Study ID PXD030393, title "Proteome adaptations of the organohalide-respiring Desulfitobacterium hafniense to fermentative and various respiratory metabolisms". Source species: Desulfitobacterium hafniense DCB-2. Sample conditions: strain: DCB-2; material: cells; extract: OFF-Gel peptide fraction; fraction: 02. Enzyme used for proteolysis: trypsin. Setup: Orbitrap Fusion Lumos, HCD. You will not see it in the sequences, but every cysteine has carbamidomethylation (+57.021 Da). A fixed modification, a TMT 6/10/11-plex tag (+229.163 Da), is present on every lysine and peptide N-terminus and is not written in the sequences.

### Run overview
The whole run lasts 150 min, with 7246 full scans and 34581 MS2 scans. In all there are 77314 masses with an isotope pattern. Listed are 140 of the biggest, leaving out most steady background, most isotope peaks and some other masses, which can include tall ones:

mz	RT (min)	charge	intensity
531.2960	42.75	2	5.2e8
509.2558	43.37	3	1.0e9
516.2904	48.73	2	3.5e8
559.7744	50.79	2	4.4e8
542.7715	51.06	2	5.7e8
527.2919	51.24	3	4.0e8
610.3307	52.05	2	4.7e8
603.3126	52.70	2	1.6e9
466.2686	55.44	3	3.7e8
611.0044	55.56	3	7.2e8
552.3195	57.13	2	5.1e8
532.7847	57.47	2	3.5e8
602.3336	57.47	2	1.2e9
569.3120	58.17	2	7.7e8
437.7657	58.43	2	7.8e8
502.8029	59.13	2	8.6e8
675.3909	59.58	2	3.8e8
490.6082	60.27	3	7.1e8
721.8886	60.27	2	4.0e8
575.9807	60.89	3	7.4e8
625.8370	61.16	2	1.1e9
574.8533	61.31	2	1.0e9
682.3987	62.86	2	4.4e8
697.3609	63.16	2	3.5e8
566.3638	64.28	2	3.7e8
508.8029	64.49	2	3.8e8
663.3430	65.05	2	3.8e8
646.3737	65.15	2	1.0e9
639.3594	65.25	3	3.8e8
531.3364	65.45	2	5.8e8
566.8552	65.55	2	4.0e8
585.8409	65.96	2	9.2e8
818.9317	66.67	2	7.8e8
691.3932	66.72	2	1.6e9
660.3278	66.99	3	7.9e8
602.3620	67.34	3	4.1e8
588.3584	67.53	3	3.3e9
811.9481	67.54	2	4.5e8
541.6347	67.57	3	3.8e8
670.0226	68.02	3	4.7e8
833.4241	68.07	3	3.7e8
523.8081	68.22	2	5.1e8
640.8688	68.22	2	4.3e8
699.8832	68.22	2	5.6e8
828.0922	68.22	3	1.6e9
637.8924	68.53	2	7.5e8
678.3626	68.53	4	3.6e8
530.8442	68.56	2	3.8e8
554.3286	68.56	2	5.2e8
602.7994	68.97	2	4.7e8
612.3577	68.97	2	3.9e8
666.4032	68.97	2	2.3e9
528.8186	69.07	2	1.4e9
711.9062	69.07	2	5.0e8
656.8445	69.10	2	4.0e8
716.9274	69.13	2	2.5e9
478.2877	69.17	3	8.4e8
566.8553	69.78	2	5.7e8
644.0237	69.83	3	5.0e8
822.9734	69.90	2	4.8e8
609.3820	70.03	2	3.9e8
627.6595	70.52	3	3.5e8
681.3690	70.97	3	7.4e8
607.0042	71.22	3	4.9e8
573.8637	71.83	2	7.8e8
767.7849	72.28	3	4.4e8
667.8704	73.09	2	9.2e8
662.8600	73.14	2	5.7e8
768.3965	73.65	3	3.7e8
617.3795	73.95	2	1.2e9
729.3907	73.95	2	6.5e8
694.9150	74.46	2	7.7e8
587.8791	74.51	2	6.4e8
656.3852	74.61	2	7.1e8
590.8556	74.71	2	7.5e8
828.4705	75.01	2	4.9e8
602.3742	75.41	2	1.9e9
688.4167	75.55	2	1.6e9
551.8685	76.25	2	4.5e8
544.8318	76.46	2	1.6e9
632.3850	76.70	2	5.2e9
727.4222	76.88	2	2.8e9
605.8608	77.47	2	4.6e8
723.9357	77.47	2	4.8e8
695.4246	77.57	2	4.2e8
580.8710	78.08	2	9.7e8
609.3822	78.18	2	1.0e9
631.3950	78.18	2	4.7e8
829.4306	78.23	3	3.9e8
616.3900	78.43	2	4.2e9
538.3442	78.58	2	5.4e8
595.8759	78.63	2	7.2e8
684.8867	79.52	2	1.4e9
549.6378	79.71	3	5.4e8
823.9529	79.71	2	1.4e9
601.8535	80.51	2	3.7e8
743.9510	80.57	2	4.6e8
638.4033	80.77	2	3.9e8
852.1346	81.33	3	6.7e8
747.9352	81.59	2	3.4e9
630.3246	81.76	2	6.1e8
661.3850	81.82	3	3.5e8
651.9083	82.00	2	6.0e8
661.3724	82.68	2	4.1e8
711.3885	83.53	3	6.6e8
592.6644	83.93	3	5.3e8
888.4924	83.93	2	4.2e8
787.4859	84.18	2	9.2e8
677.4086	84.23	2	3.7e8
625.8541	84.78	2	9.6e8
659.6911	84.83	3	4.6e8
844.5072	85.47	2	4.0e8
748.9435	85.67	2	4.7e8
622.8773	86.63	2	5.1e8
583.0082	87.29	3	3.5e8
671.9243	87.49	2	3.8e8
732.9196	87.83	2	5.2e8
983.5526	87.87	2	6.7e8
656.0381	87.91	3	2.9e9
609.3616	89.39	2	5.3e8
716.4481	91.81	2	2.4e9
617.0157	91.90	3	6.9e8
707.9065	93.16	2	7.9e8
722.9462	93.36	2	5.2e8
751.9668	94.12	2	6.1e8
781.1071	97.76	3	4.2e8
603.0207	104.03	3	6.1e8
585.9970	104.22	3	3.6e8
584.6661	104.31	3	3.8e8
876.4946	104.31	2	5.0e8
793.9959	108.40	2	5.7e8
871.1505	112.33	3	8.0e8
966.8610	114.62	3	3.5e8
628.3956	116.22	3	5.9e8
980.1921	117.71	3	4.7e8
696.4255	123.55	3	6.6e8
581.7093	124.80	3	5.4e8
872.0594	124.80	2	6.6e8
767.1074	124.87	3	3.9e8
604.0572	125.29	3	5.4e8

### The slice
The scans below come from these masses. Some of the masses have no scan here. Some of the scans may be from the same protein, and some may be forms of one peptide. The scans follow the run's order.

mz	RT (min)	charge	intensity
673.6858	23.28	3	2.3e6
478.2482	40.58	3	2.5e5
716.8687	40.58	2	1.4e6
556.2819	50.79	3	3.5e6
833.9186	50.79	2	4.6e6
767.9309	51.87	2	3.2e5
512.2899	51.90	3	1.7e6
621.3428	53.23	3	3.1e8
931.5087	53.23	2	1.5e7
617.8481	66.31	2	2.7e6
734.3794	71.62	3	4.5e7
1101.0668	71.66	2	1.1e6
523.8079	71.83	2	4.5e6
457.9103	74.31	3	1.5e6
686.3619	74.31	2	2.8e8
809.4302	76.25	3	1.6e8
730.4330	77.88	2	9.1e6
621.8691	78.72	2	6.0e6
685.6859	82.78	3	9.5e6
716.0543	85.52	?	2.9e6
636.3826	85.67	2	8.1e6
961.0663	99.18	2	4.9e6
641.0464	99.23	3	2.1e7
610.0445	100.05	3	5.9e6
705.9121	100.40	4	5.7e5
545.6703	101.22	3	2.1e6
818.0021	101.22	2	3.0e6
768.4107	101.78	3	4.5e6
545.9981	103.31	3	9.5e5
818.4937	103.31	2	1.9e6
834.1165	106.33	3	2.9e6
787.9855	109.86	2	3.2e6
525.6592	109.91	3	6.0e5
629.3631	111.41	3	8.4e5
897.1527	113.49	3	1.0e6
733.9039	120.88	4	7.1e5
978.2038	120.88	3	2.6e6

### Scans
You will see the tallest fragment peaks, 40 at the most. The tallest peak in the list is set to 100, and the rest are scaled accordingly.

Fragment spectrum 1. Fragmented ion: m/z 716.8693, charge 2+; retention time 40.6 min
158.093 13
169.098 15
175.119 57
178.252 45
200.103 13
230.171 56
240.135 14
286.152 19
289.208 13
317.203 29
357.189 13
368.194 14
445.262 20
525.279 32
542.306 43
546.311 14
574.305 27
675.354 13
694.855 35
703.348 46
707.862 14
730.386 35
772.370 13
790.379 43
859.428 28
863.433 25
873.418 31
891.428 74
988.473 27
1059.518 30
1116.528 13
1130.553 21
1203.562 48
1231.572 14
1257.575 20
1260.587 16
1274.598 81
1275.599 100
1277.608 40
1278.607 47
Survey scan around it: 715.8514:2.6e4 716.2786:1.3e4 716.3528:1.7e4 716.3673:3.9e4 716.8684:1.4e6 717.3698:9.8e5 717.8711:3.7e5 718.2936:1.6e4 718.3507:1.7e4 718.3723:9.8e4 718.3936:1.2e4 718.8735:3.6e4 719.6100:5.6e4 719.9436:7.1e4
Identified fragments: 175.12 = y1, 542.31 = y5, 730.39 = y7, 859.43 = y8, 1116.53 = y10, 317.20 = b1, 445.26 = b2, 574.31 = b3, 703.35 = b4, 790.38 = b5, 891.43 = b6, 988.47 = b7, 1059.52 = b8, 1130.55 = b9, 158.09 = y1-17, 286.15 = y2-17, 357.19 = y3-17, 525.28 = y5-17, 772.37 = b5-18, 873.42 = b6-18, 289.21 = a1, 546.31 = a3, 675.35 = a4, 863.43 = a6, 707.86 = prec-18^2+, 169.10 = int(PA), 200.10 = int(AQ), 240.14 = int(PAA), 368.19 = int(PAAQ), 230.17 = intact tag
Rank 1: SQEESTPAAQR - 0.99

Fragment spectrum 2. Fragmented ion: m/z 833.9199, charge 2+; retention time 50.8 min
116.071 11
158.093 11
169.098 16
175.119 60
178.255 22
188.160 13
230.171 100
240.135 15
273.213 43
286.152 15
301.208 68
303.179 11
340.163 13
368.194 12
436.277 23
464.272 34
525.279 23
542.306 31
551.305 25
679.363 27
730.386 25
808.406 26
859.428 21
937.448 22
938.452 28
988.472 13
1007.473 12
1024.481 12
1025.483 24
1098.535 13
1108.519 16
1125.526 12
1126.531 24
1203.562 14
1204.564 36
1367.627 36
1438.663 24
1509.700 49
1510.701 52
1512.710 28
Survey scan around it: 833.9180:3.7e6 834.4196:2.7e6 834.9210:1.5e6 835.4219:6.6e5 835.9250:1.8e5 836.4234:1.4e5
Against scan 1, the neutral mass is about 234.10 Da heavier. The peaks in common include scan 1's y1, y5, y7 and y8. Shifted by that mass: scan 1's b1 to 551.31 (b3 here), b2 to 679.36 (b4 here), b3 to 808.41 (b5 here), b4 to 937.45 (b6 here), b5 to 1024.48 (b7 here).
Identified fragments: 175.12 = y1, 303.18 = y2, 542.31 = y5, 730.39 = y7, 859.43 = y8, 988.47 = y9, 1203.56 = y11, 301.21 = b1, 464.27 = b2, 551.31 = b3, 679.36 = b4, 808.41 = b5, 937.45 = b6, 1024.48 = b7, 1125.53 = b8, 158.09 = y1-17, 286.15 = y2-17, 525.28 = y5-17, 1204.56 = b9-18, 273.21 = a1, 436.28 = a2, 169.10 = int(PA), 240.14 = int(PAA), 368.19 = int(PAAQ), 230.17 = intact tag
Rank 1: AYSQEESTPAAQR - 0.99

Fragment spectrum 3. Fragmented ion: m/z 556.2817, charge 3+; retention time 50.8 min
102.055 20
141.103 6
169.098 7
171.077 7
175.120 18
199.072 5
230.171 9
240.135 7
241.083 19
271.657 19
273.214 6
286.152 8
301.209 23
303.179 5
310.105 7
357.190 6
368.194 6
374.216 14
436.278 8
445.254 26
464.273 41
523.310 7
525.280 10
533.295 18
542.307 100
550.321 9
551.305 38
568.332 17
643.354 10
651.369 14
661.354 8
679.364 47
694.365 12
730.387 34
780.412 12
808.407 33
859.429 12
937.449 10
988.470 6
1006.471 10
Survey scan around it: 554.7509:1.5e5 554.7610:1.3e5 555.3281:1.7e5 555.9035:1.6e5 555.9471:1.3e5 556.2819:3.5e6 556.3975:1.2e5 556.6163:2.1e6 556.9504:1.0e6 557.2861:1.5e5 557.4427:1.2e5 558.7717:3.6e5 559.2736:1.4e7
Same neutral mass as scan 2, in a different charge state and at about the same time. Shared peaks include that scan's b5, b6, y1, y2, y5, y7, y8 and y9.
Identified fragments: 175.12 = y1, 303.18 = y2, 374.22 = y3, 445.25 = y4, 542.31 = y5, 271.66 = y5^2+, 643.35 = y6, 730.39 = y7, 859.43 = y8, 988.47 = y9, 301.21 = b1, 464.27 = b2, 551.31 = b3, 679.36 = b4, 808.41 = b5, 937.45 = b6, 286.15 = y2-17, 357.19 = y3-17, 525.28 = y5-17, 533.30 = b3-18, 661.35 = b4-18, 1006.47 = b7-18, 273.21 = a1, 436.28 = a2, 523.31 = a3, 651.37 = a4, 780.41 = a5, 141.10 = int(PA-28), 169.10 = int(PA), 240.14 = int(PAA), 368.19 = int(PAAQ), 102.06 = immonium E, 230.17 = intact tag
Rank 1: AYSQEESTPAAQR - 0.99

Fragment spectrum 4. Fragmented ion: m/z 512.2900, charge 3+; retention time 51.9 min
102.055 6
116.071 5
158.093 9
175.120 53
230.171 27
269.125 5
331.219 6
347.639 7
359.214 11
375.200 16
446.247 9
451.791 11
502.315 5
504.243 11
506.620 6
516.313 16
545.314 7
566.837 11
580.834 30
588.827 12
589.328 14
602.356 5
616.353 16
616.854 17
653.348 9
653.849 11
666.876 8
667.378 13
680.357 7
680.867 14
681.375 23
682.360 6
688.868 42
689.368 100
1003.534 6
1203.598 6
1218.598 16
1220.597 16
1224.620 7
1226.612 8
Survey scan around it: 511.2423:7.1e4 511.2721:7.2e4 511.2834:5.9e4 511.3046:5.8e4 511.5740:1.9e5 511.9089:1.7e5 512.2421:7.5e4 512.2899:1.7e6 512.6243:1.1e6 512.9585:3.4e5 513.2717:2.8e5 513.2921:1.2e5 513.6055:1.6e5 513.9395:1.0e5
Identified fragments: 175.12 = y1, 375.20 = y3, 504.24 = y4, 588.83 = y8^2+, 359.21 = b1, 446.25 = b2, 545.31 = b3, 451.79 = b4^2+, 516.31 = b5^2+, 580.83 = b6^2+, 616.35 = b7^2+, 158.09 = y1-17, 331.22 = a1, 102.06 = immonium E, 230.17 = intact tag, 589.33 = y8^2+ M+1, 616.85 = b7^2+ M+1
Rank 1: ESVKEEAER - 0.99

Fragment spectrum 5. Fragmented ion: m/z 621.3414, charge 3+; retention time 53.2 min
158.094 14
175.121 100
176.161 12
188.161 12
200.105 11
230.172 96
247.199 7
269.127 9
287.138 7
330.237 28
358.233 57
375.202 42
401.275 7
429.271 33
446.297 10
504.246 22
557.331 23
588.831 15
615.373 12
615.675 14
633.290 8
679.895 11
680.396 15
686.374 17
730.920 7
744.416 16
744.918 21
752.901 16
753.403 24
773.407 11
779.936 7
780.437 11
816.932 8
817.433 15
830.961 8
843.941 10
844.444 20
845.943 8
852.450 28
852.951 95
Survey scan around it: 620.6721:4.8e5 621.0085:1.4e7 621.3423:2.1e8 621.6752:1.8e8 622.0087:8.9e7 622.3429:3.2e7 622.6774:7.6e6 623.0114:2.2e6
Against scan 4, the neutral mass is about 327.15 Da heavier. Recurring here: scan 4's y1, y3, y4 and y8^2+. Moved by the same mass, divided by the ion's charge: scan 4's b1 to 686.37 (b4 here), b2 to 773.41 (b5 here), b4^2+ to 615.37 (b7^2+ here), b5^2+ to 679.90 (b8^2+ here), b6^2+ to 744.42 (b9^2+ here).
Identified fragments: 175.12 = y1, 375.20 = y3, 504.25 = y4, 633.29 = y5, 588.83 = y8^2+, 752.90 = y11^2+, 358.23 = b1, 429.27 = b2, 557.33 = b3, 686.37 = b4, 773.41 = b5, 615.37 = b7^2+, 679.90 = b8^2+, 744.42 = b9^2+, 779.94 = b10^2+, 158.09 = y1-17, 287.14 = y2-17, 330.24 = a1, 401.28 = a2, 615.68 = prec-17^3+, 200.11 = int(AQ), 230.17 = intact tag, 680.40 = b8^2+ M+1, 744.92 = b9^2+ M+1, 753.40 = y11^2+ M+1, 780.44 = b10^2+ M+1
Rank 1: QAQESVKEEAER - 0.99

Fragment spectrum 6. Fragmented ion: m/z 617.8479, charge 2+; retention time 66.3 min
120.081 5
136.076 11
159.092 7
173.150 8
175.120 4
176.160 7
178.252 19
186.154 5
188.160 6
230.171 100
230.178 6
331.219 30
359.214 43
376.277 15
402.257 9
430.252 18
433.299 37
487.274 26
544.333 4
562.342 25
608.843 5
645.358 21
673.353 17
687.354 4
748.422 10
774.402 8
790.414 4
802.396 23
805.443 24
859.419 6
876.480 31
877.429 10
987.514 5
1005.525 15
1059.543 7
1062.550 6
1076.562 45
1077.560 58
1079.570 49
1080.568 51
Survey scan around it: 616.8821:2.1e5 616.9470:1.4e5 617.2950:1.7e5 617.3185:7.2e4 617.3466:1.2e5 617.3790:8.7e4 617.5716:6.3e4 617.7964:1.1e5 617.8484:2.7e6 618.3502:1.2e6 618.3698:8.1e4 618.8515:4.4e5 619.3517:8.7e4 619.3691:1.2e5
Identified fragments: 376.28 = y1, 433.30 = y2, 562.34 = y3, 748.42 = y4, 805.44 = y5, 876.48 = y6, 359.21 = b1, 430.25 = b2, 487.27 = b3, 673.35 = b4, 802.40 = b5, 859.42 = b6, 544.33 = y3-18, 331.22 = a1, 402.26 = a2, 645.36 = a4, 774.40 = a5, 608.84 = prec-18^2+, 159.09 = immonium W, 230.17 = intact tag
Rank 1: EAGWEGK - 0.99

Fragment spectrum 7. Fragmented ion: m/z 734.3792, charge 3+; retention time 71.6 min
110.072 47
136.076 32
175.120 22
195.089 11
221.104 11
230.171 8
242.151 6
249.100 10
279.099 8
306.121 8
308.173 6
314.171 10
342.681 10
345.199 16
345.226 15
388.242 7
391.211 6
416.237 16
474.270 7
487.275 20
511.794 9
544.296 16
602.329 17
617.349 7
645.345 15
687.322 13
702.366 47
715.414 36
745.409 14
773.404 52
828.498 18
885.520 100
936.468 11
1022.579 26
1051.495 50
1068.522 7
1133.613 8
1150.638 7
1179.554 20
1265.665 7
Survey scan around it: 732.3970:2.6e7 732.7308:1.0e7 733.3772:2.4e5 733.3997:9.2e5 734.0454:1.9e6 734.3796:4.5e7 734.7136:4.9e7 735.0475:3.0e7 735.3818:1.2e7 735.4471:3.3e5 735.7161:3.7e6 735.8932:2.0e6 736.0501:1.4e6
Identified fragments: 175.12 = y1, 345.23 = y3, 474.27 = y4, 602.33 = y5, 715.41 = y6, 828.50 = y7, 885.52 = y8, 1022.58 = y9, 511.79 = y9^2+, 1150.64 = y10, 1265.67 = y11, 345.20 = b1, 416.24 = b2, 487.28 = b3, 544.30 = b4, 645.35 = b5, 702.37 = b6, 773.40 = b7, 936.47 = b8, 1051.50 = b9, 1179.55 = b10, 687.32 = b12^2+, 1133.61 = y10-17, 388.24 = a2, 617.35 = a5, 745.41 = a7, 195.09 = int(HG), 242.15 = int(IQ), 279.10 = int(YD), 308.17 = int(HGI), 110.07 = immonium H, 136.08 = immonium Y, 230.17 = intact tag
Rank 1: DAAGTGAYDQHGIIQEAVR - 0.99

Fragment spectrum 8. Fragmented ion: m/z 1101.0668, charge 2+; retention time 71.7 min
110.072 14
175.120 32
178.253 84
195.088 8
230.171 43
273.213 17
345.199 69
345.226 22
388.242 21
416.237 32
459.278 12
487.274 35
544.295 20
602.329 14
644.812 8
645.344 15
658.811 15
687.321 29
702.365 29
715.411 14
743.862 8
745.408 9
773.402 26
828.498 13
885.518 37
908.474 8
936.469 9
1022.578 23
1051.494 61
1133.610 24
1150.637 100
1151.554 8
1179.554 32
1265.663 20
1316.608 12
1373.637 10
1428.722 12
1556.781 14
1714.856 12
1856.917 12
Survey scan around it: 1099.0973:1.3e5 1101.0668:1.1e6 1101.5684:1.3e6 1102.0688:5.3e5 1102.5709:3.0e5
Same neutral mass as scan 7, in a different charge state and at about the same time. Recurring here: scan 7's y3, y5, y6, y7, y8, y9, y10 and y11.
Identified fragments: 175.12 = y1, 345.23 = y3, 602.33 = y5, 715.41 = y6, 828.50 = y7, 885.52 = y8, 1022.58 = y9, 1150.64 = y10, 1265.66 = y11, 1428.72 = y12, 1556.78 = y14, 1714.86 = y16, 345.20 = b1, 416.24 = b2, 487.27 = b3, 544.30 = b4, 645.34 = b5, 702.37 = b6, 773.40 = b7, 936.47 = b8, 1051.49 = b9, 1179.55 = b10, 1316.61 = b11, 658.81 = b11^2+, 1373.64 = b12, 687.32 = b12^2+, 743.86 = b13^2+, 1856.92 = b16, 1133.61 = y10-17, 388.24 = a2, 459.28 = a3, 745.41 = a7, 908.47 = a8, 1151.55 = a10, 195.09 = int(HG), 110.07 = immonium H, 230.17 = intact tag
Rank 1: DAAGTGAYDQHGIIQEAVR - 0.99

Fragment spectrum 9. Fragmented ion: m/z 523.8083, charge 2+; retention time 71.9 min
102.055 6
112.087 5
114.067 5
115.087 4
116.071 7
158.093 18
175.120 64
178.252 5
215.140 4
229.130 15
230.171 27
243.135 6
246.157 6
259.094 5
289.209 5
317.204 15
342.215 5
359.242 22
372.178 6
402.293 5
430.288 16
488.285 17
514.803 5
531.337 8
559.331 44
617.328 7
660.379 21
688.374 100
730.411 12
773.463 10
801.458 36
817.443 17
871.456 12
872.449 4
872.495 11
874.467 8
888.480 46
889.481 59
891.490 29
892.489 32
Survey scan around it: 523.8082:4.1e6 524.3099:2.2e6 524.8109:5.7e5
Identified fragments: 175.12 = y1, 246.16 = y2, 359.24 = y3, 488.29 = y4, 617.33 = y5, 730.41 = y6, 317.20 = b1, 430.29 = b2, 559.33 = b3, 688.37 = b4, 801.46 = b5, 872.50 = b6, 158.09 = y1-17, 229.13 = y2-17, 342.22 = y3-17, 289.21 = a1, 402.29 = a2, 531.34 = a3, 660.38 = a4, 773.46 = a5, 514.80 = prec-18^2+, 215.14 = int(LE-28), 243.14 = int(LE), 259.09 = int(EE), 372.18 = int(LEE), 102.06 = immonium E, 112.09 = immonium R-17, 230.17 = intact tag
Rank 1: SLEELAR - 0.99

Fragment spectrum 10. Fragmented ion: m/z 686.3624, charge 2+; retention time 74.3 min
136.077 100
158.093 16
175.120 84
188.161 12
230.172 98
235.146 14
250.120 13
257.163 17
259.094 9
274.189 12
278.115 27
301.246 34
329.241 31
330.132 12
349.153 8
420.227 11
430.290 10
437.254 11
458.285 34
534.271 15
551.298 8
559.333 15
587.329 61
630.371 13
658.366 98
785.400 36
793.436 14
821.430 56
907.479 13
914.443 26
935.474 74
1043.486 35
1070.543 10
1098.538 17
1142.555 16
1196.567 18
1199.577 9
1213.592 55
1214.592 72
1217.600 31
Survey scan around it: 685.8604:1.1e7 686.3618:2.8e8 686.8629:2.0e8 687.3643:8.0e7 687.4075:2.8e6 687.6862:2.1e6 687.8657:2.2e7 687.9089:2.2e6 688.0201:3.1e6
Identified fragments: 175.12 = y1, 274.19 = y2, 437.25 = y3, 551.30 = y4, 785.40 = y6, 914.44 = y7, 1043.49 = y8, 329.24 = b1, 458.29 = b2, 587.33 = b3, 658.37 = b4, 821.43 = b5, 935.47 = b6, 1098.54 = b7, 158.09 = y1-17, 257.16 = y2-17, 420.23 = y3-17, 534.27 = y4-17, 301.25 = a1, 430.29 = a2, 559.33 = a3, 630.37 = a4, 793.44 = a5, 907.48 = a6, 1070.54 = a7, 250.12 = int(YN-28), 259.09 = int(EE), 278.12 = int(YN), 330.13 = int(EEA), 349.15 = int(AYN), 136.08 = immonium Y, 230.17 = intact tag
Rank 1: VEEAYNYVR - 0.99

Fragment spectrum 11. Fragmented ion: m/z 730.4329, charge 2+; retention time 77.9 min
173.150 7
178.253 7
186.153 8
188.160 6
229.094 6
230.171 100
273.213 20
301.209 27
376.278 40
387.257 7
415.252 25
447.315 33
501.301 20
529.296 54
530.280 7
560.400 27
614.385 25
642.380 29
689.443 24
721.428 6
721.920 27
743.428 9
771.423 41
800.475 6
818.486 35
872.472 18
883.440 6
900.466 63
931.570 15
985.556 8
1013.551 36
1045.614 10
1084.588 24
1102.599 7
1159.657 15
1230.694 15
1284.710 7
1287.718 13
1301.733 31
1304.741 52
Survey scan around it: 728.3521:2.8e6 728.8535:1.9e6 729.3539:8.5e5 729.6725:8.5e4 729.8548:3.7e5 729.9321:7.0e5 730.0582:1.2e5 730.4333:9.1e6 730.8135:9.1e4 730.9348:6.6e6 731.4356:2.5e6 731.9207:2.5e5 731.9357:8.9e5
Identified fragments: 376.28 = y1, 447.32 = y2, 560.40 = y3, 689.44 = y4, 818.49 = y5, 931.57 = y6, 1045.61 = y7, 1159.66 = y8, 301.21 = b1, 415.25 = b2, 529.30 = b3, 642.38 = b4, 771.42 = b5, 900.47 = b6, 1013.55 = b7, 1084.59 = b8, 800.48 = y5-18, 883.44 = b6-17, 273.21 = a1, 387.26 = a2, 501.30 = a3, 614.39 = a4, 743.43 = a5, 872.47 = a6, 985.56 = a7, 721.43 = prec-18^2+, 721.92 = prec-17^2+, 229.09 = int(NN), 230.17 = intact tag
Rank 1: ANNIEELAK - 0.99

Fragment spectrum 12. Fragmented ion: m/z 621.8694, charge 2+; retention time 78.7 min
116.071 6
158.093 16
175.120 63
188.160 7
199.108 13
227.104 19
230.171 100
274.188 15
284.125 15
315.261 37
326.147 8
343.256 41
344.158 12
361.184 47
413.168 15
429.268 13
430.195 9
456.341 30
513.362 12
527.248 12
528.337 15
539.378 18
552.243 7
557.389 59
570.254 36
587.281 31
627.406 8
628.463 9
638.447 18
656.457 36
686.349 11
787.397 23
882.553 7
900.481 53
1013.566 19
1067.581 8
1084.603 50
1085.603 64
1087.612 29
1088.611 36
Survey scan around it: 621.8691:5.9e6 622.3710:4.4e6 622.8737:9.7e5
Identified fragments: 175.12 = y1, 361.18 = y3, 587.28 = y5, 686.35 = y6, 787.40 = y7, 900.48 = y8, 343.26 = b1, 456.34 = b2, 557.39 = b3, 656.46 = b4, 882.55 = b6, 158.09 = y1-17, 344.16 = y3-17, 570.25 = y5-17, 539.38 = b3-18, 638.45 = b4-18, 315.26 = a1, 628.46 = a4, 199.11 = int(PE-28), 227.10 = int(PE), 284.13 = int(PEG), 413.17 = int(PEGE), 230.17 = intact tag
Rank 1: ILTVPEGER - 0.99

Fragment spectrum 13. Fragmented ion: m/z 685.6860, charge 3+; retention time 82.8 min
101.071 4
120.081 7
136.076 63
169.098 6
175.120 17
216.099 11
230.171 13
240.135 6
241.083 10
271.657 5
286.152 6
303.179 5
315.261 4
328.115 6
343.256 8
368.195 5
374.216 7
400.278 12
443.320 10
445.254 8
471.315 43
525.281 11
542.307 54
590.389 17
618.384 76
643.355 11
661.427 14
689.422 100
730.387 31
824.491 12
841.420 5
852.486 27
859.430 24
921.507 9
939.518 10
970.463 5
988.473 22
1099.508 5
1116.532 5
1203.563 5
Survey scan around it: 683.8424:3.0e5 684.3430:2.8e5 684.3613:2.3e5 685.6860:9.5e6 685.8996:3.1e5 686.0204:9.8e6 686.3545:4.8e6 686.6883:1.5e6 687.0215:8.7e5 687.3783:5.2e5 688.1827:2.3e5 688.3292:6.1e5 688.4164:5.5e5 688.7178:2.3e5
Relative to scan 2, the neutral mass is about 388.21 Da heavier. Recurring here: scan 2's y1, y2, y5, y7, y8, y9 and y11. Moved by the same mass: that scan's b1 to 689.42 (b5 here), b2 to 852.49 (b6 here), b3 to 939.52 (b7 here).
Identified fragments: 175.12 = y1, 303.18 = y2, 374.22 = y3, 445.25 = y4, 542.31 = y5, 271.66 = y5^2+, 643.36 = y6, 730.39 = y7, 859.43 = y8, 988.47 = y9, 1116.53 = y10, 1203.56 = y11, 343.26 = b1, 400.28 = b2, 471.32 = b3, 618.38 = b4, 689.42 = b5, 852.49 = b6, 939.52 = b7, 286.15 = y2-17, 525.28 = y5-17, 841.42 = y8-18, 970.46 = y9-18, 1099.51 = y10-17, 921.51 = b7-18, 315.26 = a1, 443.32 = a3, 590.39 = a4, 661.43 = a5, 824.49 = a6, 169.10 = int(PA), 216.10 = int(SQ), 240.14 = int(PAA), 368.20 = int(PAAQ), 101.07 = immonium Q, 120.08 = immonium F, 136.08 = immonium Y, 230.17 = intact tag
Rank 1: LGAFAYSQEESTPAAQR - 0.99

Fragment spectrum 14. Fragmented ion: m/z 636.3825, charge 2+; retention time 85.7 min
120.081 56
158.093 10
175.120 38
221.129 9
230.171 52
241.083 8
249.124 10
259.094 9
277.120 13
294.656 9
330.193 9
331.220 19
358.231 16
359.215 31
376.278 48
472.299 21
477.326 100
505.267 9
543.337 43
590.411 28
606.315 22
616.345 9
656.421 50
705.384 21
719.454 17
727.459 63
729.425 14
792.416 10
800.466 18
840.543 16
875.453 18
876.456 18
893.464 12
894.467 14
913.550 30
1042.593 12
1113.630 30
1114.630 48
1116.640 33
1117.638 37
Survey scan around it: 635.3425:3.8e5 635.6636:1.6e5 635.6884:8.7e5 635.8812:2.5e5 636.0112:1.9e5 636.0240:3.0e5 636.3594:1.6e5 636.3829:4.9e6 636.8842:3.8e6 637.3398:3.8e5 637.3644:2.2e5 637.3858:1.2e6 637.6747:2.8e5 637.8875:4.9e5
Identified fragments: 175.12 = y1, 616.35 = y5, 729.43 = y6, 800.47 = y7, 913.55 = y8, 359.22 = b1, 472.30 = b2, 543.34 = b3, 656.42 = b4, 727.46 = b5, 840.54 = b6, 158.09 = y1-17, 331.22 = a1, 230.17 = intact tag
Rank 1: ELALALQER - 0.99

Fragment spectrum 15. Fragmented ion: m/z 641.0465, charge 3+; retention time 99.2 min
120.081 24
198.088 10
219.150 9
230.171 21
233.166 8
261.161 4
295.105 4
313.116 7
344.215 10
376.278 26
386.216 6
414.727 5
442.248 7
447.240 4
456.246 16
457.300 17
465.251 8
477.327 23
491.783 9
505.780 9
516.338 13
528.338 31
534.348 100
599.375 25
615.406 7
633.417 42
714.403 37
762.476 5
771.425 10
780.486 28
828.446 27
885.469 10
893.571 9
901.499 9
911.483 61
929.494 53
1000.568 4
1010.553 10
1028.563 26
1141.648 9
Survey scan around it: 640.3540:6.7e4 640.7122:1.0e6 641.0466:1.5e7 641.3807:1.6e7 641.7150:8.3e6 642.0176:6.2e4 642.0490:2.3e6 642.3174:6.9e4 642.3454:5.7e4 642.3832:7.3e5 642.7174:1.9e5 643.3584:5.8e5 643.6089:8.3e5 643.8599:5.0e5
Identified fragments: 376.28 = y1, 477.33 = y2, 534.35 = y3, 633.42 = y4, 780.49 = y5, 893.57 = y6, 344.22 = b1, 457.30 = b2, 528.34 = b3, 599.38 = b4, 714.40 = b5, 771.43 = b6, 828.45 = b7, 929.49 = b8, 1028.56 = b9, 1141.65 = b10, 516.34 = y3-18, 615.41 = y4-18, 762.48 = y5-18, 911.48 = b8-18, 1010.55 = b9-18, 901.50 = a8, 1000.57 = a9, 233.17 = int(LF-28), 261.16 = int(LF), 120.08 = immonium F, 230.17 = intact tag
Rank 1: NLAADGGTVLFVGTK - 0.99

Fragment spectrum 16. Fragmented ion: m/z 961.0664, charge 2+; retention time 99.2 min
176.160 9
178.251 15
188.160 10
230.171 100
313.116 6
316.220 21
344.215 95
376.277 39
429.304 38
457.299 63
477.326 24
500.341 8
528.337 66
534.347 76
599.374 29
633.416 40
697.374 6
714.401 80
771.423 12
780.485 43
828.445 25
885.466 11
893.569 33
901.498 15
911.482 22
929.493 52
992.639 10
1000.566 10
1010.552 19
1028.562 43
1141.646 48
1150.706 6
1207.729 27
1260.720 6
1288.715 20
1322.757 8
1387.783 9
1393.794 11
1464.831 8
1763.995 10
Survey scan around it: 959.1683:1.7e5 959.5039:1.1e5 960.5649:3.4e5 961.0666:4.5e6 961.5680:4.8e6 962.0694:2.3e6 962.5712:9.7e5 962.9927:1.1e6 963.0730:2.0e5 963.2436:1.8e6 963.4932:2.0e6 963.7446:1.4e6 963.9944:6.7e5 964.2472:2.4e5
Same neutral mass as scan 15, at another charge and at about the same time. Shared peaks include scan 15's b9, b10, y1, y2, y3, y4, y5 and y6.
Identified fragments: 376.28 = y1, 477.33 = y2, 534.35 = y3, 633.42 = y4, 780.49 = y5, 893.57 = y6, 992.64 = y7, 1150.71 = y9, 1207.73 = y10, 1322.76 = y11, 1393.79 = y12, 1464.83 = y13, 344.22 = b1, 457.30 = b2, 528.34 = b3, 599.37 = b4, 714.40 = b5, 771.42 = b6, 828.45 = b7, 929.49 = b8, 1028.56 = b9, 1141.65 = b10, 1288.72 = b11, 1387.78 = b12, 697.37 = b5-17, 911.48 = b8-18, 1010.55 = b9-18, 316.22 = a1, 429.30 = a2, 500.34 = a3, 901.50 = a8, 1000.57 = a9, 1260.72 = a11, 230.17 = intact tag
Rank 1: NLAADGGTVLFVGTK - 0.99

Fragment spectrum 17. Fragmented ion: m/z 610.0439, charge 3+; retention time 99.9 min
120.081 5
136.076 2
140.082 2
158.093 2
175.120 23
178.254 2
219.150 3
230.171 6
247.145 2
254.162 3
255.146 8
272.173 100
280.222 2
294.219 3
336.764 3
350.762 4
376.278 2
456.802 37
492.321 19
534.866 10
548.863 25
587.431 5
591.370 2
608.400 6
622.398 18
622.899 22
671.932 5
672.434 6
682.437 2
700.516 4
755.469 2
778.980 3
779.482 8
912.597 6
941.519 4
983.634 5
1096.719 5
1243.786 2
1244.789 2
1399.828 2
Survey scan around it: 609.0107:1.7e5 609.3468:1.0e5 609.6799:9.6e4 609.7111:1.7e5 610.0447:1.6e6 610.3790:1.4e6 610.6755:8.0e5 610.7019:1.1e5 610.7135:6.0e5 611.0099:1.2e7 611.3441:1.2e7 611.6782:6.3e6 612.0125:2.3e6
Identified fragments: 175.12 = y1, 272.17 = y2, 587.43 = b1, 294.22 = b1^2+, 700.52 = b2, 350.76 = b2^2+, 912.60 = b4, 456.80 = b4^2+, 983.63 = b5, 492.32 = b5^2+, 1096.72 = b6, 548.86 = b6^2+, 1243.79 = b7, 622.40 = b7^2+, 671.93 = b8^2+, 778.98 = b10^2+, 158.09 = y1-17, 254.16 = y2-18, 255.15 = y2-17, 219.15 = int(FV-28), 247.15 = int(FV), 120.08 = immonium F, 230.17 = intact tag, 622.90 = b7^2+ M+1, 672.43 = b8^2+ M+1, 1244.79 = b7 M+1
Rank 1: KLPDALFVVDPR - 0.99

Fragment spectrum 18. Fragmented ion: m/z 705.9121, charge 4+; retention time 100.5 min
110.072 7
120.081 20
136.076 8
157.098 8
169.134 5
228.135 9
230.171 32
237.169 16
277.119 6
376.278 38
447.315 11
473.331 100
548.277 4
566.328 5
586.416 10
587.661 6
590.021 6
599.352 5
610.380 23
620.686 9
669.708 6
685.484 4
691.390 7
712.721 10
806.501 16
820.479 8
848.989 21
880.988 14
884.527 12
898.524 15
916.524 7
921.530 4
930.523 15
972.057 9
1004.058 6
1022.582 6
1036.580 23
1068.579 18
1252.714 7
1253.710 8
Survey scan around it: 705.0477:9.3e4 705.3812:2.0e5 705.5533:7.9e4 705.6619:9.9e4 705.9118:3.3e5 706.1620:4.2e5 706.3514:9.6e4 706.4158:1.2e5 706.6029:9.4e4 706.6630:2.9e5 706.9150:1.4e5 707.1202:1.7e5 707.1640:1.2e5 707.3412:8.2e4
Identified fragments: 376.28 = y1, 473.33 = y2, 237.17 = y2^2+, 586.42 = y3, 685.48 = y4, 880.99 = b11^2+, 587.66 = b11^3+, 930.52 = b12^2+, 620.69 = b12^3+, 1004.06 = b13^2+, 669.71 = b13^3+, 1068.58 = b14^2+, 712.72 = b14^3+, 157.10 = int(GV), 277.12 = int(FE), 120.08 = immonium F, 230.17 = intact tag
Rank 1: LRELEKM(+15.99)EAEGVFEVLPK - 0.90

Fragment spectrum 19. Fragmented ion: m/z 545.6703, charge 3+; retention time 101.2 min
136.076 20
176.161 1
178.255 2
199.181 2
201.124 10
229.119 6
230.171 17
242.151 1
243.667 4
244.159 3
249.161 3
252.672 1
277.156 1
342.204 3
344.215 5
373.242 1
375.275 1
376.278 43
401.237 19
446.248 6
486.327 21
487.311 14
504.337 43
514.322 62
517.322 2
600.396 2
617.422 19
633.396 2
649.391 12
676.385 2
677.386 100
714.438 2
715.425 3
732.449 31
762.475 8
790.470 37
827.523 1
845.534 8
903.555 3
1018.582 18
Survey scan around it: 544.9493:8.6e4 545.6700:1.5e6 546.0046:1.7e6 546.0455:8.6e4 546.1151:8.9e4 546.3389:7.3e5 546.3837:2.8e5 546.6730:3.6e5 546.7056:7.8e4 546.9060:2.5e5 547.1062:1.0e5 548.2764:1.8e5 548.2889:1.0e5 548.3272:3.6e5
Identified fragments: 376.28 = y1, 504.34 = y2, 252.67 = y2^2+, 617.42 = y3, 732.45 = y4, 845.53 = y5, 344.22 = b1, 401.24 = b2, 514.32 = b3, 677.39 = b4, 790.47 = b5, 903.56 = b6, 1018.58 = b7, 487.31 = y2-17, 244.16 = y2-17^2+, 600.40 = y3-17, 714.44 = y4-18, 715.43 = y4-17, 827.52 = y5-18, 373.24 = a2, 486.33 = a3, 649.39 = a4, 762.48 = a5, 201.12 = int(ID-28), 229.12 = int(ID), 242.15 = int(LQ), 249.16 = int(IY-28), 277.16 = int(IY), 342.20 = int(IID), 136.08 = immonium Y, 230.17 = intact tag
Rank 1: NGIYIIDLQK - 0.99

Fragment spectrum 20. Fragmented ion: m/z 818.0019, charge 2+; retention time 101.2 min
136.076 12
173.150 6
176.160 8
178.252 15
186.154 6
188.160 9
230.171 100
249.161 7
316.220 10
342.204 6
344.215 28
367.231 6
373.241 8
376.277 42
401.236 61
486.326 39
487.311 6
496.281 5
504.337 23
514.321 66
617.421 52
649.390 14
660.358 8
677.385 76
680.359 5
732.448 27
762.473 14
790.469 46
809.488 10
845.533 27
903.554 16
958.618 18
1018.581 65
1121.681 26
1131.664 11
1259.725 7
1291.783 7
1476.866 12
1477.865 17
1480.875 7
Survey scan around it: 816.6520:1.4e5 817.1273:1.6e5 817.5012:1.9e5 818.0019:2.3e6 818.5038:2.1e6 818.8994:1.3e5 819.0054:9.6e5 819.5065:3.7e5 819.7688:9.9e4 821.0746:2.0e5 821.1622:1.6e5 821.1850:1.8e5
Same neutral mass as scan 19, in a different charge state and at about the same time. Recurring here: scan 19's b5, b6, b7, y1, y2, y3, y4 and y5.
Identified fragments: 376.28 = y1, 504.34 = y2, 617.42 = y3, 732.45 = y4, 845.53 = y5, 958.62 = y6, 1121.68 = y7, 1291.78 = y9, 344.22 = b1, 401.24 = b2, 514.32 = b3, 677.39 = b4, 790.47 = b5, 903.55 = b6, 1018.58 = b7, 1131.66 = b8, 1259.73 = b9, 487.31 = y2-17, 660.36 = b4-17, 316.22 = a1, 373.24 = a2, 486.33 = a3, 649.39 = a4, 762.47 = a5, 809.49 = prec-17^2+, 342.20 = int(IID), 136.08 = immonium Y, 230.17 = intact tag
Rank 1: NGIYIIDLQK - 0.99

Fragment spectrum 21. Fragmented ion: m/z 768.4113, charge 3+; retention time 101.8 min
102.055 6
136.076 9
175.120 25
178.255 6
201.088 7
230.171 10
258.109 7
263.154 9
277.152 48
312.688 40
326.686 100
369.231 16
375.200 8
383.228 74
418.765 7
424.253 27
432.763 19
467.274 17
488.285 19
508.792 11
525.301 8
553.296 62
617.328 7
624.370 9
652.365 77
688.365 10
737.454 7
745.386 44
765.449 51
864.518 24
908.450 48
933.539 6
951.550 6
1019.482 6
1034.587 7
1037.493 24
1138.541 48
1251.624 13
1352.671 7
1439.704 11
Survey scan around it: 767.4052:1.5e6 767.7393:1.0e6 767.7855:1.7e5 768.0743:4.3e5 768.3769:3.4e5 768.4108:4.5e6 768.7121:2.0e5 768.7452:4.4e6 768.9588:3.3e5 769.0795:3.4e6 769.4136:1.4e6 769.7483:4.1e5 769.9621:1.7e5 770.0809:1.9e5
Identified fragments: 175.12 = y1, 375.20 = y3, 488.29 = y4, 617.33 = y5, 688.37 = y6, 745.39 = y7, 908.45 = y8, 1037.49 = y9, 1138.54 = y10, 1251.62 = y11, 1352.67 = y12, 1439.70 = y13, 424.25 = b2, 553.30 = b3, 277.15 = b3^2+, 652.37 = b4, 326.69 = b4^2+, 765.45 = b5, 383.23 = b5^2+, 864.52 = b6, 432.76 = b6^2+, 951.55 = b7, 1019.48 = y9-18, 933.54 = b7-18, 467.27 = b7-18^2+, 1034.59 = b8-18, 525.30 = a3, 624.37 = a4, 737.45 = a5, 201.09 = int(AE), 258.11 = int(GAE), 102.06 = immonium E, 136.08 = immonium Y, 230.17 = intact tag
Rank 1: GHEVLVSTLTEYGAELAER - 0.99

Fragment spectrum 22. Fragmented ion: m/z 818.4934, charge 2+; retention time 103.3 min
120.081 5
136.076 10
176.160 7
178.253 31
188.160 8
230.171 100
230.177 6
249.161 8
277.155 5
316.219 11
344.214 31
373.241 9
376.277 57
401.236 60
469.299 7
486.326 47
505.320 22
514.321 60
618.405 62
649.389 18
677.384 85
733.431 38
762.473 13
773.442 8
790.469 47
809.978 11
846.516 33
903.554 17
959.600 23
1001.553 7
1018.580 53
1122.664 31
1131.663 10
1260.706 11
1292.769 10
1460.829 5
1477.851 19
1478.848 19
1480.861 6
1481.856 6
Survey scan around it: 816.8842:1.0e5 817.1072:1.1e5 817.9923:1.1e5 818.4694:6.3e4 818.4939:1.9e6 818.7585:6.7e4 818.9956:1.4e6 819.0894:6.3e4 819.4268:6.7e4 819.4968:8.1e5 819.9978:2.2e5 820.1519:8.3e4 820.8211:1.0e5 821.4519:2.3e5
Compared with scan 20, this peptide measures about 0.98 Da heavier. The peaks in common include scan 20's b2, b3, b4, b5, b6, b7, b8 and y1. Shifted by that mass: that scan's b9 to 1260.71, y2 to 505.32, y3 to 618.41, y4 to 733.43, y5 to 846.52.
Identified fragments: 376.28 = y1, 505.32 = y2, 618.41 = y3, 733.43 = y4, 846.52 = y5, 959.60 = y6, 1122.66 = y7, 1292.77 = y9, 344.21 = b1, 401.24 = b2, 514.32 = b3, 677.38 = b4, 790.47 = b5, 903.55 = b6, 1018.58 = b7, 1131.66 = b8, 1260.71 = b9, 773.44 = b5-17, 1001.55 = b7-17, 316.22 = a1, 373.24 = a2, 486.33 = a3, 649.39 = a4, 762.47 = a5, 809.98 = prec-17^2+, 249.16 = int(IY-28), 277.16 = int(IY), 136.08 = immonium Y, 230.17 = intact tag
Rank 1: NGIYIIDLQ(+0.98)K - 0.99

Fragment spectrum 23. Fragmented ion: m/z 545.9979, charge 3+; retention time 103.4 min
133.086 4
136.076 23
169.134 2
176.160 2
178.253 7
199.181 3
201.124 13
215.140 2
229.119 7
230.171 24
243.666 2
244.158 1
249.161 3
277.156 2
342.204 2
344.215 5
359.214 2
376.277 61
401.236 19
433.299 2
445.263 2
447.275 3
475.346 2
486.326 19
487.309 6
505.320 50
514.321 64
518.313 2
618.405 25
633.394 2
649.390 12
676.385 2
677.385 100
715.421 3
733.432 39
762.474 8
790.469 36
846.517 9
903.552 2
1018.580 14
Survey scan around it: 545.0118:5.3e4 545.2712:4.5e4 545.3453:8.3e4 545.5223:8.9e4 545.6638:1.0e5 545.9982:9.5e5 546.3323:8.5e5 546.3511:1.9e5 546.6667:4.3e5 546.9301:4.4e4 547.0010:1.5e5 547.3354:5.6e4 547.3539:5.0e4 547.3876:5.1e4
The same neutral mass as scan 22, in a different charge state and at about the same time. The peaks in common include scan 22's b5, b6, b7, y1, y2, y3, y4 and y5.
Identified fragments: 376.28 = y1, 505.32 = y2, 618.41 = y3, 733.43 = y4, 846.52 = y5, 344.22 = b1, 401.24 = b2, 514.32 = b3, 677.39 = b4, 790.47 = b5, 903.55 = b6, 1018.58 = b7, 487.31 = y2-18, 715.42 = y4-18, 486.33 = a3, 649.39 = a4, 762.47 = a5, 201.12 = int(ID-28), 229.12 = int(ID), 249.16 = int(IY-28), 277.16 = int(IY), 342.20 = int(IID), 136.08 = immonium Y, 230.17 = intact tag
Rank 1: NGIYIIDLQ(+0.98)K - 0.99

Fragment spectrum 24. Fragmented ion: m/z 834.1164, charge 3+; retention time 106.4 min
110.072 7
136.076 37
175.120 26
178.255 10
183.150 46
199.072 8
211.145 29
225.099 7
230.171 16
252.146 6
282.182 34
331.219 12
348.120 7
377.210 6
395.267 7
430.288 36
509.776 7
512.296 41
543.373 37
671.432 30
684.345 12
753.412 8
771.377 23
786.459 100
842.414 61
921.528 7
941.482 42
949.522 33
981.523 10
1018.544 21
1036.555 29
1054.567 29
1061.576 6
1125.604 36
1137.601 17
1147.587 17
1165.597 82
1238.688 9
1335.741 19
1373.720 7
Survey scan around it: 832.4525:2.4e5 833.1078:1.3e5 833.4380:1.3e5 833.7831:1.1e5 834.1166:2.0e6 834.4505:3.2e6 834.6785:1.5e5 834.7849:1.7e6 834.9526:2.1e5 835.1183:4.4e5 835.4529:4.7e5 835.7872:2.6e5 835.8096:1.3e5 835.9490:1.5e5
Identified fragments: 175.12 = y1, 512.30 = y4, 684.35 = y6, 771.38 = y7, 842.41 = y8, 941.48 = y9, 1054.57 = y10, 1125.60 = y11, 1238.69 = y12, 1335.74 = y13, 331.22 = b1, 430.29 = b2, 543.37 = b3, 671.43 = b4, 786.46 = b5, 949.52 = b6, 1036.56 = b7, 1165.60 = b8, 1018.54 = b7-18, 1147.59 = b8-18, 921.53 = a6, 1137.60 = a8, 183.15 = int(PI-28), 211.15 = int(PI), 225.10 = int(SH), 282.18 = int(PIA), 395.27 = int(PIAL), 110.07 = immonium H, 136.08 = immonium Y, 230.17 = intact tag
Rank 1: TVLQDYSEPIALVASGDLSHR - 0.99

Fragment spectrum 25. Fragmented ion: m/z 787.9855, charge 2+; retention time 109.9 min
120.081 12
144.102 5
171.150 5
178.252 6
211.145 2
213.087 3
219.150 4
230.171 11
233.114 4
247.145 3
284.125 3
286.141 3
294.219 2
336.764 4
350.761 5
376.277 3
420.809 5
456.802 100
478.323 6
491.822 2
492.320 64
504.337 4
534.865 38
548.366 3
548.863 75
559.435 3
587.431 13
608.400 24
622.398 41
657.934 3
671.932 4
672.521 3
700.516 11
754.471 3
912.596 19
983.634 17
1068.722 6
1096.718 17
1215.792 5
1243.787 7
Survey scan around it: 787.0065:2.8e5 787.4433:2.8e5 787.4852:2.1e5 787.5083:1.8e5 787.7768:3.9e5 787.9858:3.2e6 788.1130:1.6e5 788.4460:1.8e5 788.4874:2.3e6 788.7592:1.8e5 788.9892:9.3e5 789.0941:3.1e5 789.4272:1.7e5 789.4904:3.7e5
Compared with scan 17, this peptide measures about 253.15 Da lighter. Recurring here: that scan's b4, b5, b5^2+, b6, b6^2+, b7, b7^2+ and b8^2+.
Identified fragments: 233.11 = y2, 587.43 = b1, 700.52 = b2, 912.60 = b4, 983.63 = b5, 492.32 = b5^2+, 1096.72 = b6, 548.86 = b6^2+, 1243.79 = b7, 622.40 = b7^2+, 671.93 = b8^2+, 559.44 = a1, 672.52 = a2, 1068.72 = a6, 1215.79 = a7, 211.15 = int(LP), 213.09 = int(PD), 219.15 = int(FV-28), 247.15 = int(FV), 284.13 = int(PDA), 120.08 = immonium F, 230.17 = intact tag
Rank 1: KLPDALFVVD - 0.99

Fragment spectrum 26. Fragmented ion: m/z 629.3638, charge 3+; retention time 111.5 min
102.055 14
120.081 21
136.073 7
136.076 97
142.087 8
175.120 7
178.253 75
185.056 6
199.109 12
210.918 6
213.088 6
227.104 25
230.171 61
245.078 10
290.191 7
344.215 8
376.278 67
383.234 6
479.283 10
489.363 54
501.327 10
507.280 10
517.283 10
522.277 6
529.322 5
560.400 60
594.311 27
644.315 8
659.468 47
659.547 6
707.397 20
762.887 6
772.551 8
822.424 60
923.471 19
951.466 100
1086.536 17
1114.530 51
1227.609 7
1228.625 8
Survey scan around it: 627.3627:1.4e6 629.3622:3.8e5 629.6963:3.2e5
Identified fragments: 376.28 = y1, 489.36 = y2, 560.40 = y3, 659.47 = y4, 772.55 = y5, 344.22 = b1, 507.28 = b2, 594.31 = b3, 707.40 = b4, 822.42 = b5, 951.47 = b6, 1114.53 = b7, 1227.61 = b8, 479.28 = a2, 923.47 = a6, 1086.54 = a7, 245.08 = int(DE), 102.06 = immonium E, 136.08 = immonium Y, 230.17 = intact tag
Rank 1: NYSLDEYIVALK - 0.99

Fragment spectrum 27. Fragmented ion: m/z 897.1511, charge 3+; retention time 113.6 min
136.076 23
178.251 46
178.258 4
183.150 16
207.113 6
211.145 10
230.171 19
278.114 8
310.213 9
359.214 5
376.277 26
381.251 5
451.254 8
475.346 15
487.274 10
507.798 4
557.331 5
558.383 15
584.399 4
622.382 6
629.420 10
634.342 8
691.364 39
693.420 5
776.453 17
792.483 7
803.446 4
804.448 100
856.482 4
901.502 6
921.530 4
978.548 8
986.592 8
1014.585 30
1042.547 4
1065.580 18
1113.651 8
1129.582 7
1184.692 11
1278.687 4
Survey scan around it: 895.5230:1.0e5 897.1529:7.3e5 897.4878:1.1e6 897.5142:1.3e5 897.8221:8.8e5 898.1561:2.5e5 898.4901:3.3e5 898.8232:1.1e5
Identified fragments: 376.28 = y1, 475.35 = y2, 622.38 = y3, 693.42 = y4, 856.48 = y5, 1042.55 = y7, 1129.58 = y8, 359.21 = b1, 487.27 = b2, 634.34 = b3, 691.36 = b4, 804.45 = b5, 901.50 = b6, 1014.59 = b7, 1113.65 = b8, 1184.69 = b9, 558.38 = y3-64, 629.42 = y4-64, 792.48 = y5-64, 921.53 = y6-64, 978.55 = y7-64, 1065.58 = y8-64, 1278.69 = y10-64, 776.45 = a5, 986.59 = a7, 183.15 = int(LP-28), 211.15 = int(LP), 278.11 = int(YN), 310.21 = int(PIV), 381.25 = int(GLPI), 136.08 = immonium Y, 230.17 = intact tag
Rank 1: EQFGLPIVAYNVSGEYAM(+15.99)VK - 0.99

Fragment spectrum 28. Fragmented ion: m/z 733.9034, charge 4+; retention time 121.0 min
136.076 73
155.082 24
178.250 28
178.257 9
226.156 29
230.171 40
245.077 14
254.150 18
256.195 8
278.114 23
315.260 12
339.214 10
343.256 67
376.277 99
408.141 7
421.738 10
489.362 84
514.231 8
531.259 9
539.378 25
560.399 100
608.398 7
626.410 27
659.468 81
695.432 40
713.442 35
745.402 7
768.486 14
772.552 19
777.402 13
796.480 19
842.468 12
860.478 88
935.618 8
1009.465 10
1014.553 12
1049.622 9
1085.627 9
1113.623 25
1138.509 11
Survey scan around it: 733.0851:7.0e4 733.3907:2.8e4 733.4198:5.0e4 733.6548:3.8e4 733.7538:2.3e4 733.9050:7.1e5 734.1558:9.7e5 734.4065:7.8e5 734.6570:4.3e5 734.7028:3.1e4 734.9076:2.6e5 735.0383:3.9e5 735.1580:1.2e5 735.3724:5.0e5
Relative to scan 26, this peptide measures about 1046.51 Da heavier. Shared peaks include that scan's y1, y2, y3, y4 and y5.
Identified fragments: 376.28 = y1, 489.36 = y2, 560.40 = y3, 659.47 = y4, 772.55 = y5, 935.62 = y6, 343.26 = b1, 539.38 = b3, 626.41 = b4, 713.44 = b5, 860.48 = b6, 1014.55 = b8, 1113.62 = b9, 608.40 = b4-18, 695.43 = b5-18, 796.48 = b6-64, 842.47 = b6-18, 1049.62 = b9-64, 315.26 = a1, 1085.63 = a9, 155.08 = int(PG), 245.08 = int(DE), 254.15 = int(PGV), 278.11 = int(YN), 408.14 = int(DEY), 531.26 = int(PGVYN), 136.08 = immonium Y, 230.17 = intact tag
Rank 1: IPVSSM(+15.99)PGVYNYSLDEYIVALK - 0.99

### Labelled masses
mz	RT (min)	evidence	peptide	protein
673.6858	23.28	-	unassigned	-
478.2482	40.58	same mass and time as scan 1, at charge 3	SQEESTPAAQR	rimO
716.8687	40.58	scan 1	SQEESTPAAQR	rimO
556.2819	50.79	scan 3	AYSQEESTPAAQR	rimO
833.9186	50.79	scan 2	AYSQEESTPAAQR	rimO
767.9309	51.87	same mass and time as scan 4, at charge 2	ESVKEEAER	rpsB
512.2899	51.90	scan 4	ESVKEEAER	rpsB
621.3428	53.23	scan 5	QAQESVKEEAER	rpsB
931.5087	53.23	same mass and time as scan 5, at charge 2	QAQESVKEEAER	rpsB
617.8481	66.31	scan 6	EAGWEGK	AMMECR1 domain protein (B8FW94)
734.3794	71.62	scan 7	DAAGTGAYDQHGIIQEAVR	Delta-aminolevulinic acid dehydratase (B8G2L9)
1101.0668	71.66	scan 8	DAAGTGAYDQHGIIQEAVR	Delta-aminolevulinic acid dehydratase (B8G2L9)
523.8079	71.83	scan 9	SLEELAR	N(6)-L-threonylcarbamoyladenine synthase (B8FQ60)
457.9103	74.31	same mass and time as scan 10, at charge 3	VEEAYNYVR	rpsB
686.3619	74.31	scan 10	VEEAYNYVR	rpsB
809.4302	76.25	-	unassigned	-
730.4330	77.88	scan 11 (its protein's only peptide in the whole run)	ANNIEELAK	Succinate dehydrogenase (B8FWV1) (rests on one peptide)
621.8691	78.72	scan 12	ILTVPEGER	N(6)-L-threonylcarbamoyladenine synthase (B8FQ60)
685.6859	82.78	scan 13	LGAFAYSQEESTPAAQR	rimO
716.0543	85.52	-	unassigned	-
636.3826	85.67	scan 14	ELALALQER	Precorrin-6x reductase (B8G239)
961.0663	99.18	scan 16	NLAADGGTVLFVGTK	rpsB
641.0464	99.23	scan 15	NLAADGGTVLFVGTK	rpsB
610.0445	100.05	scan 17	KLPDALFVVDPR	rpsB
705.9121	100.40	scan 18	LRELEKM(+15.99)EAEGVFEVLPK	rpsB
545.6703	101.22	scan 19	NGIYIIDLQK	rpsB
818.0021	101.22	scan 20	NGIYIIDLQK	rpsB
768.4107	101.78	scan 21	GHEVLVSTLTEYGAELAER	Precorrin-6x reductase (B8G239)
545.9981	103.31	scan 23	NGIYIIDLQ(+0.98)K	rpsB
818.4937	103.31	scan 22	NGIYIIDLQ(+0.98)K	rpsB
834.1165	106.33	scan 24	TVLQDYSEPIALVASGDLSHR	AMMECR1 domain protein (B8FW94)
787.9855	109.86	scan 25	KLPDALFVVD	rpsB
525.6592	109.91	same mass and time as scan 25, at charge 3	KLPDALFVVD	rpsB
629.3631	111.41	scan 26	NYSLDEYIVALK	Delta-aminolevulinic acid dehydratase (B8G2L9)
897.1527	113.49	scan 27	EQFGLPIVAYNVSGEYAM(+15.99)VK	Delta-aminolevulinic acid dehydratase (B8G2L9)
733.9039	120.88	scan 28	IPVSSM(+15.99)PGVYNYSLDEYIVALK	Delta-aminolevulinic acid dehydratase (B8G2L9)
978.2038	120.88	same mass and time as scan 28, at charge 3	IPVSSM(+15.99)PGVYNYSLDEYIVALK	Delta-aminolevulinic acid dehydratase (B8G2L9)

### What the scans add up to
- Scans 1, 2, 3 and 13: 3 peptides of Ribosomal protein uS12 methylthiotransferase RimO (rimO, Q24W37). These scans cover residues 333-349 of its 445 residues.
- Scans 4, 5, 10, 15, 16, 17, 18, 19, 20, 22, 23 and 25: 8 peptides of Small ribosomal subunit protein uS2 (rpsB, B8FRG5). These scans cover residues 36-45, 50-73, 75-86, 114-131 and 156-167 of its 244 residues.
- Scans 6 and 24: 2 peptides of AMMECR1 domain protein (Dhaf_2680, B8FW94). These scans cover residues 124-130 and 150-170 of its 420 residues.
- Scans 7, 8, 26, 27 and 28: 4 peptides of Delta-aminolevulinic acid dehydratase (Dhaf_3351, B8G2L9). These scans cover residues 44-65, 85-103 and 261-280 of its 326 residues.
- Scans 9 and 12: 2 peptides of N(6)-L-threonylcarbamoyladenine synthase (Dhaf_3503, B8FQ60). These scans cover residues 32-40 and 188-194 of its 317 residues.
- Scans 14 and 21: 2 peptides of Precorrin-6x reductase (Dhaf_1301, B8G239). These scans cover residues 14-41 of its 261 residues.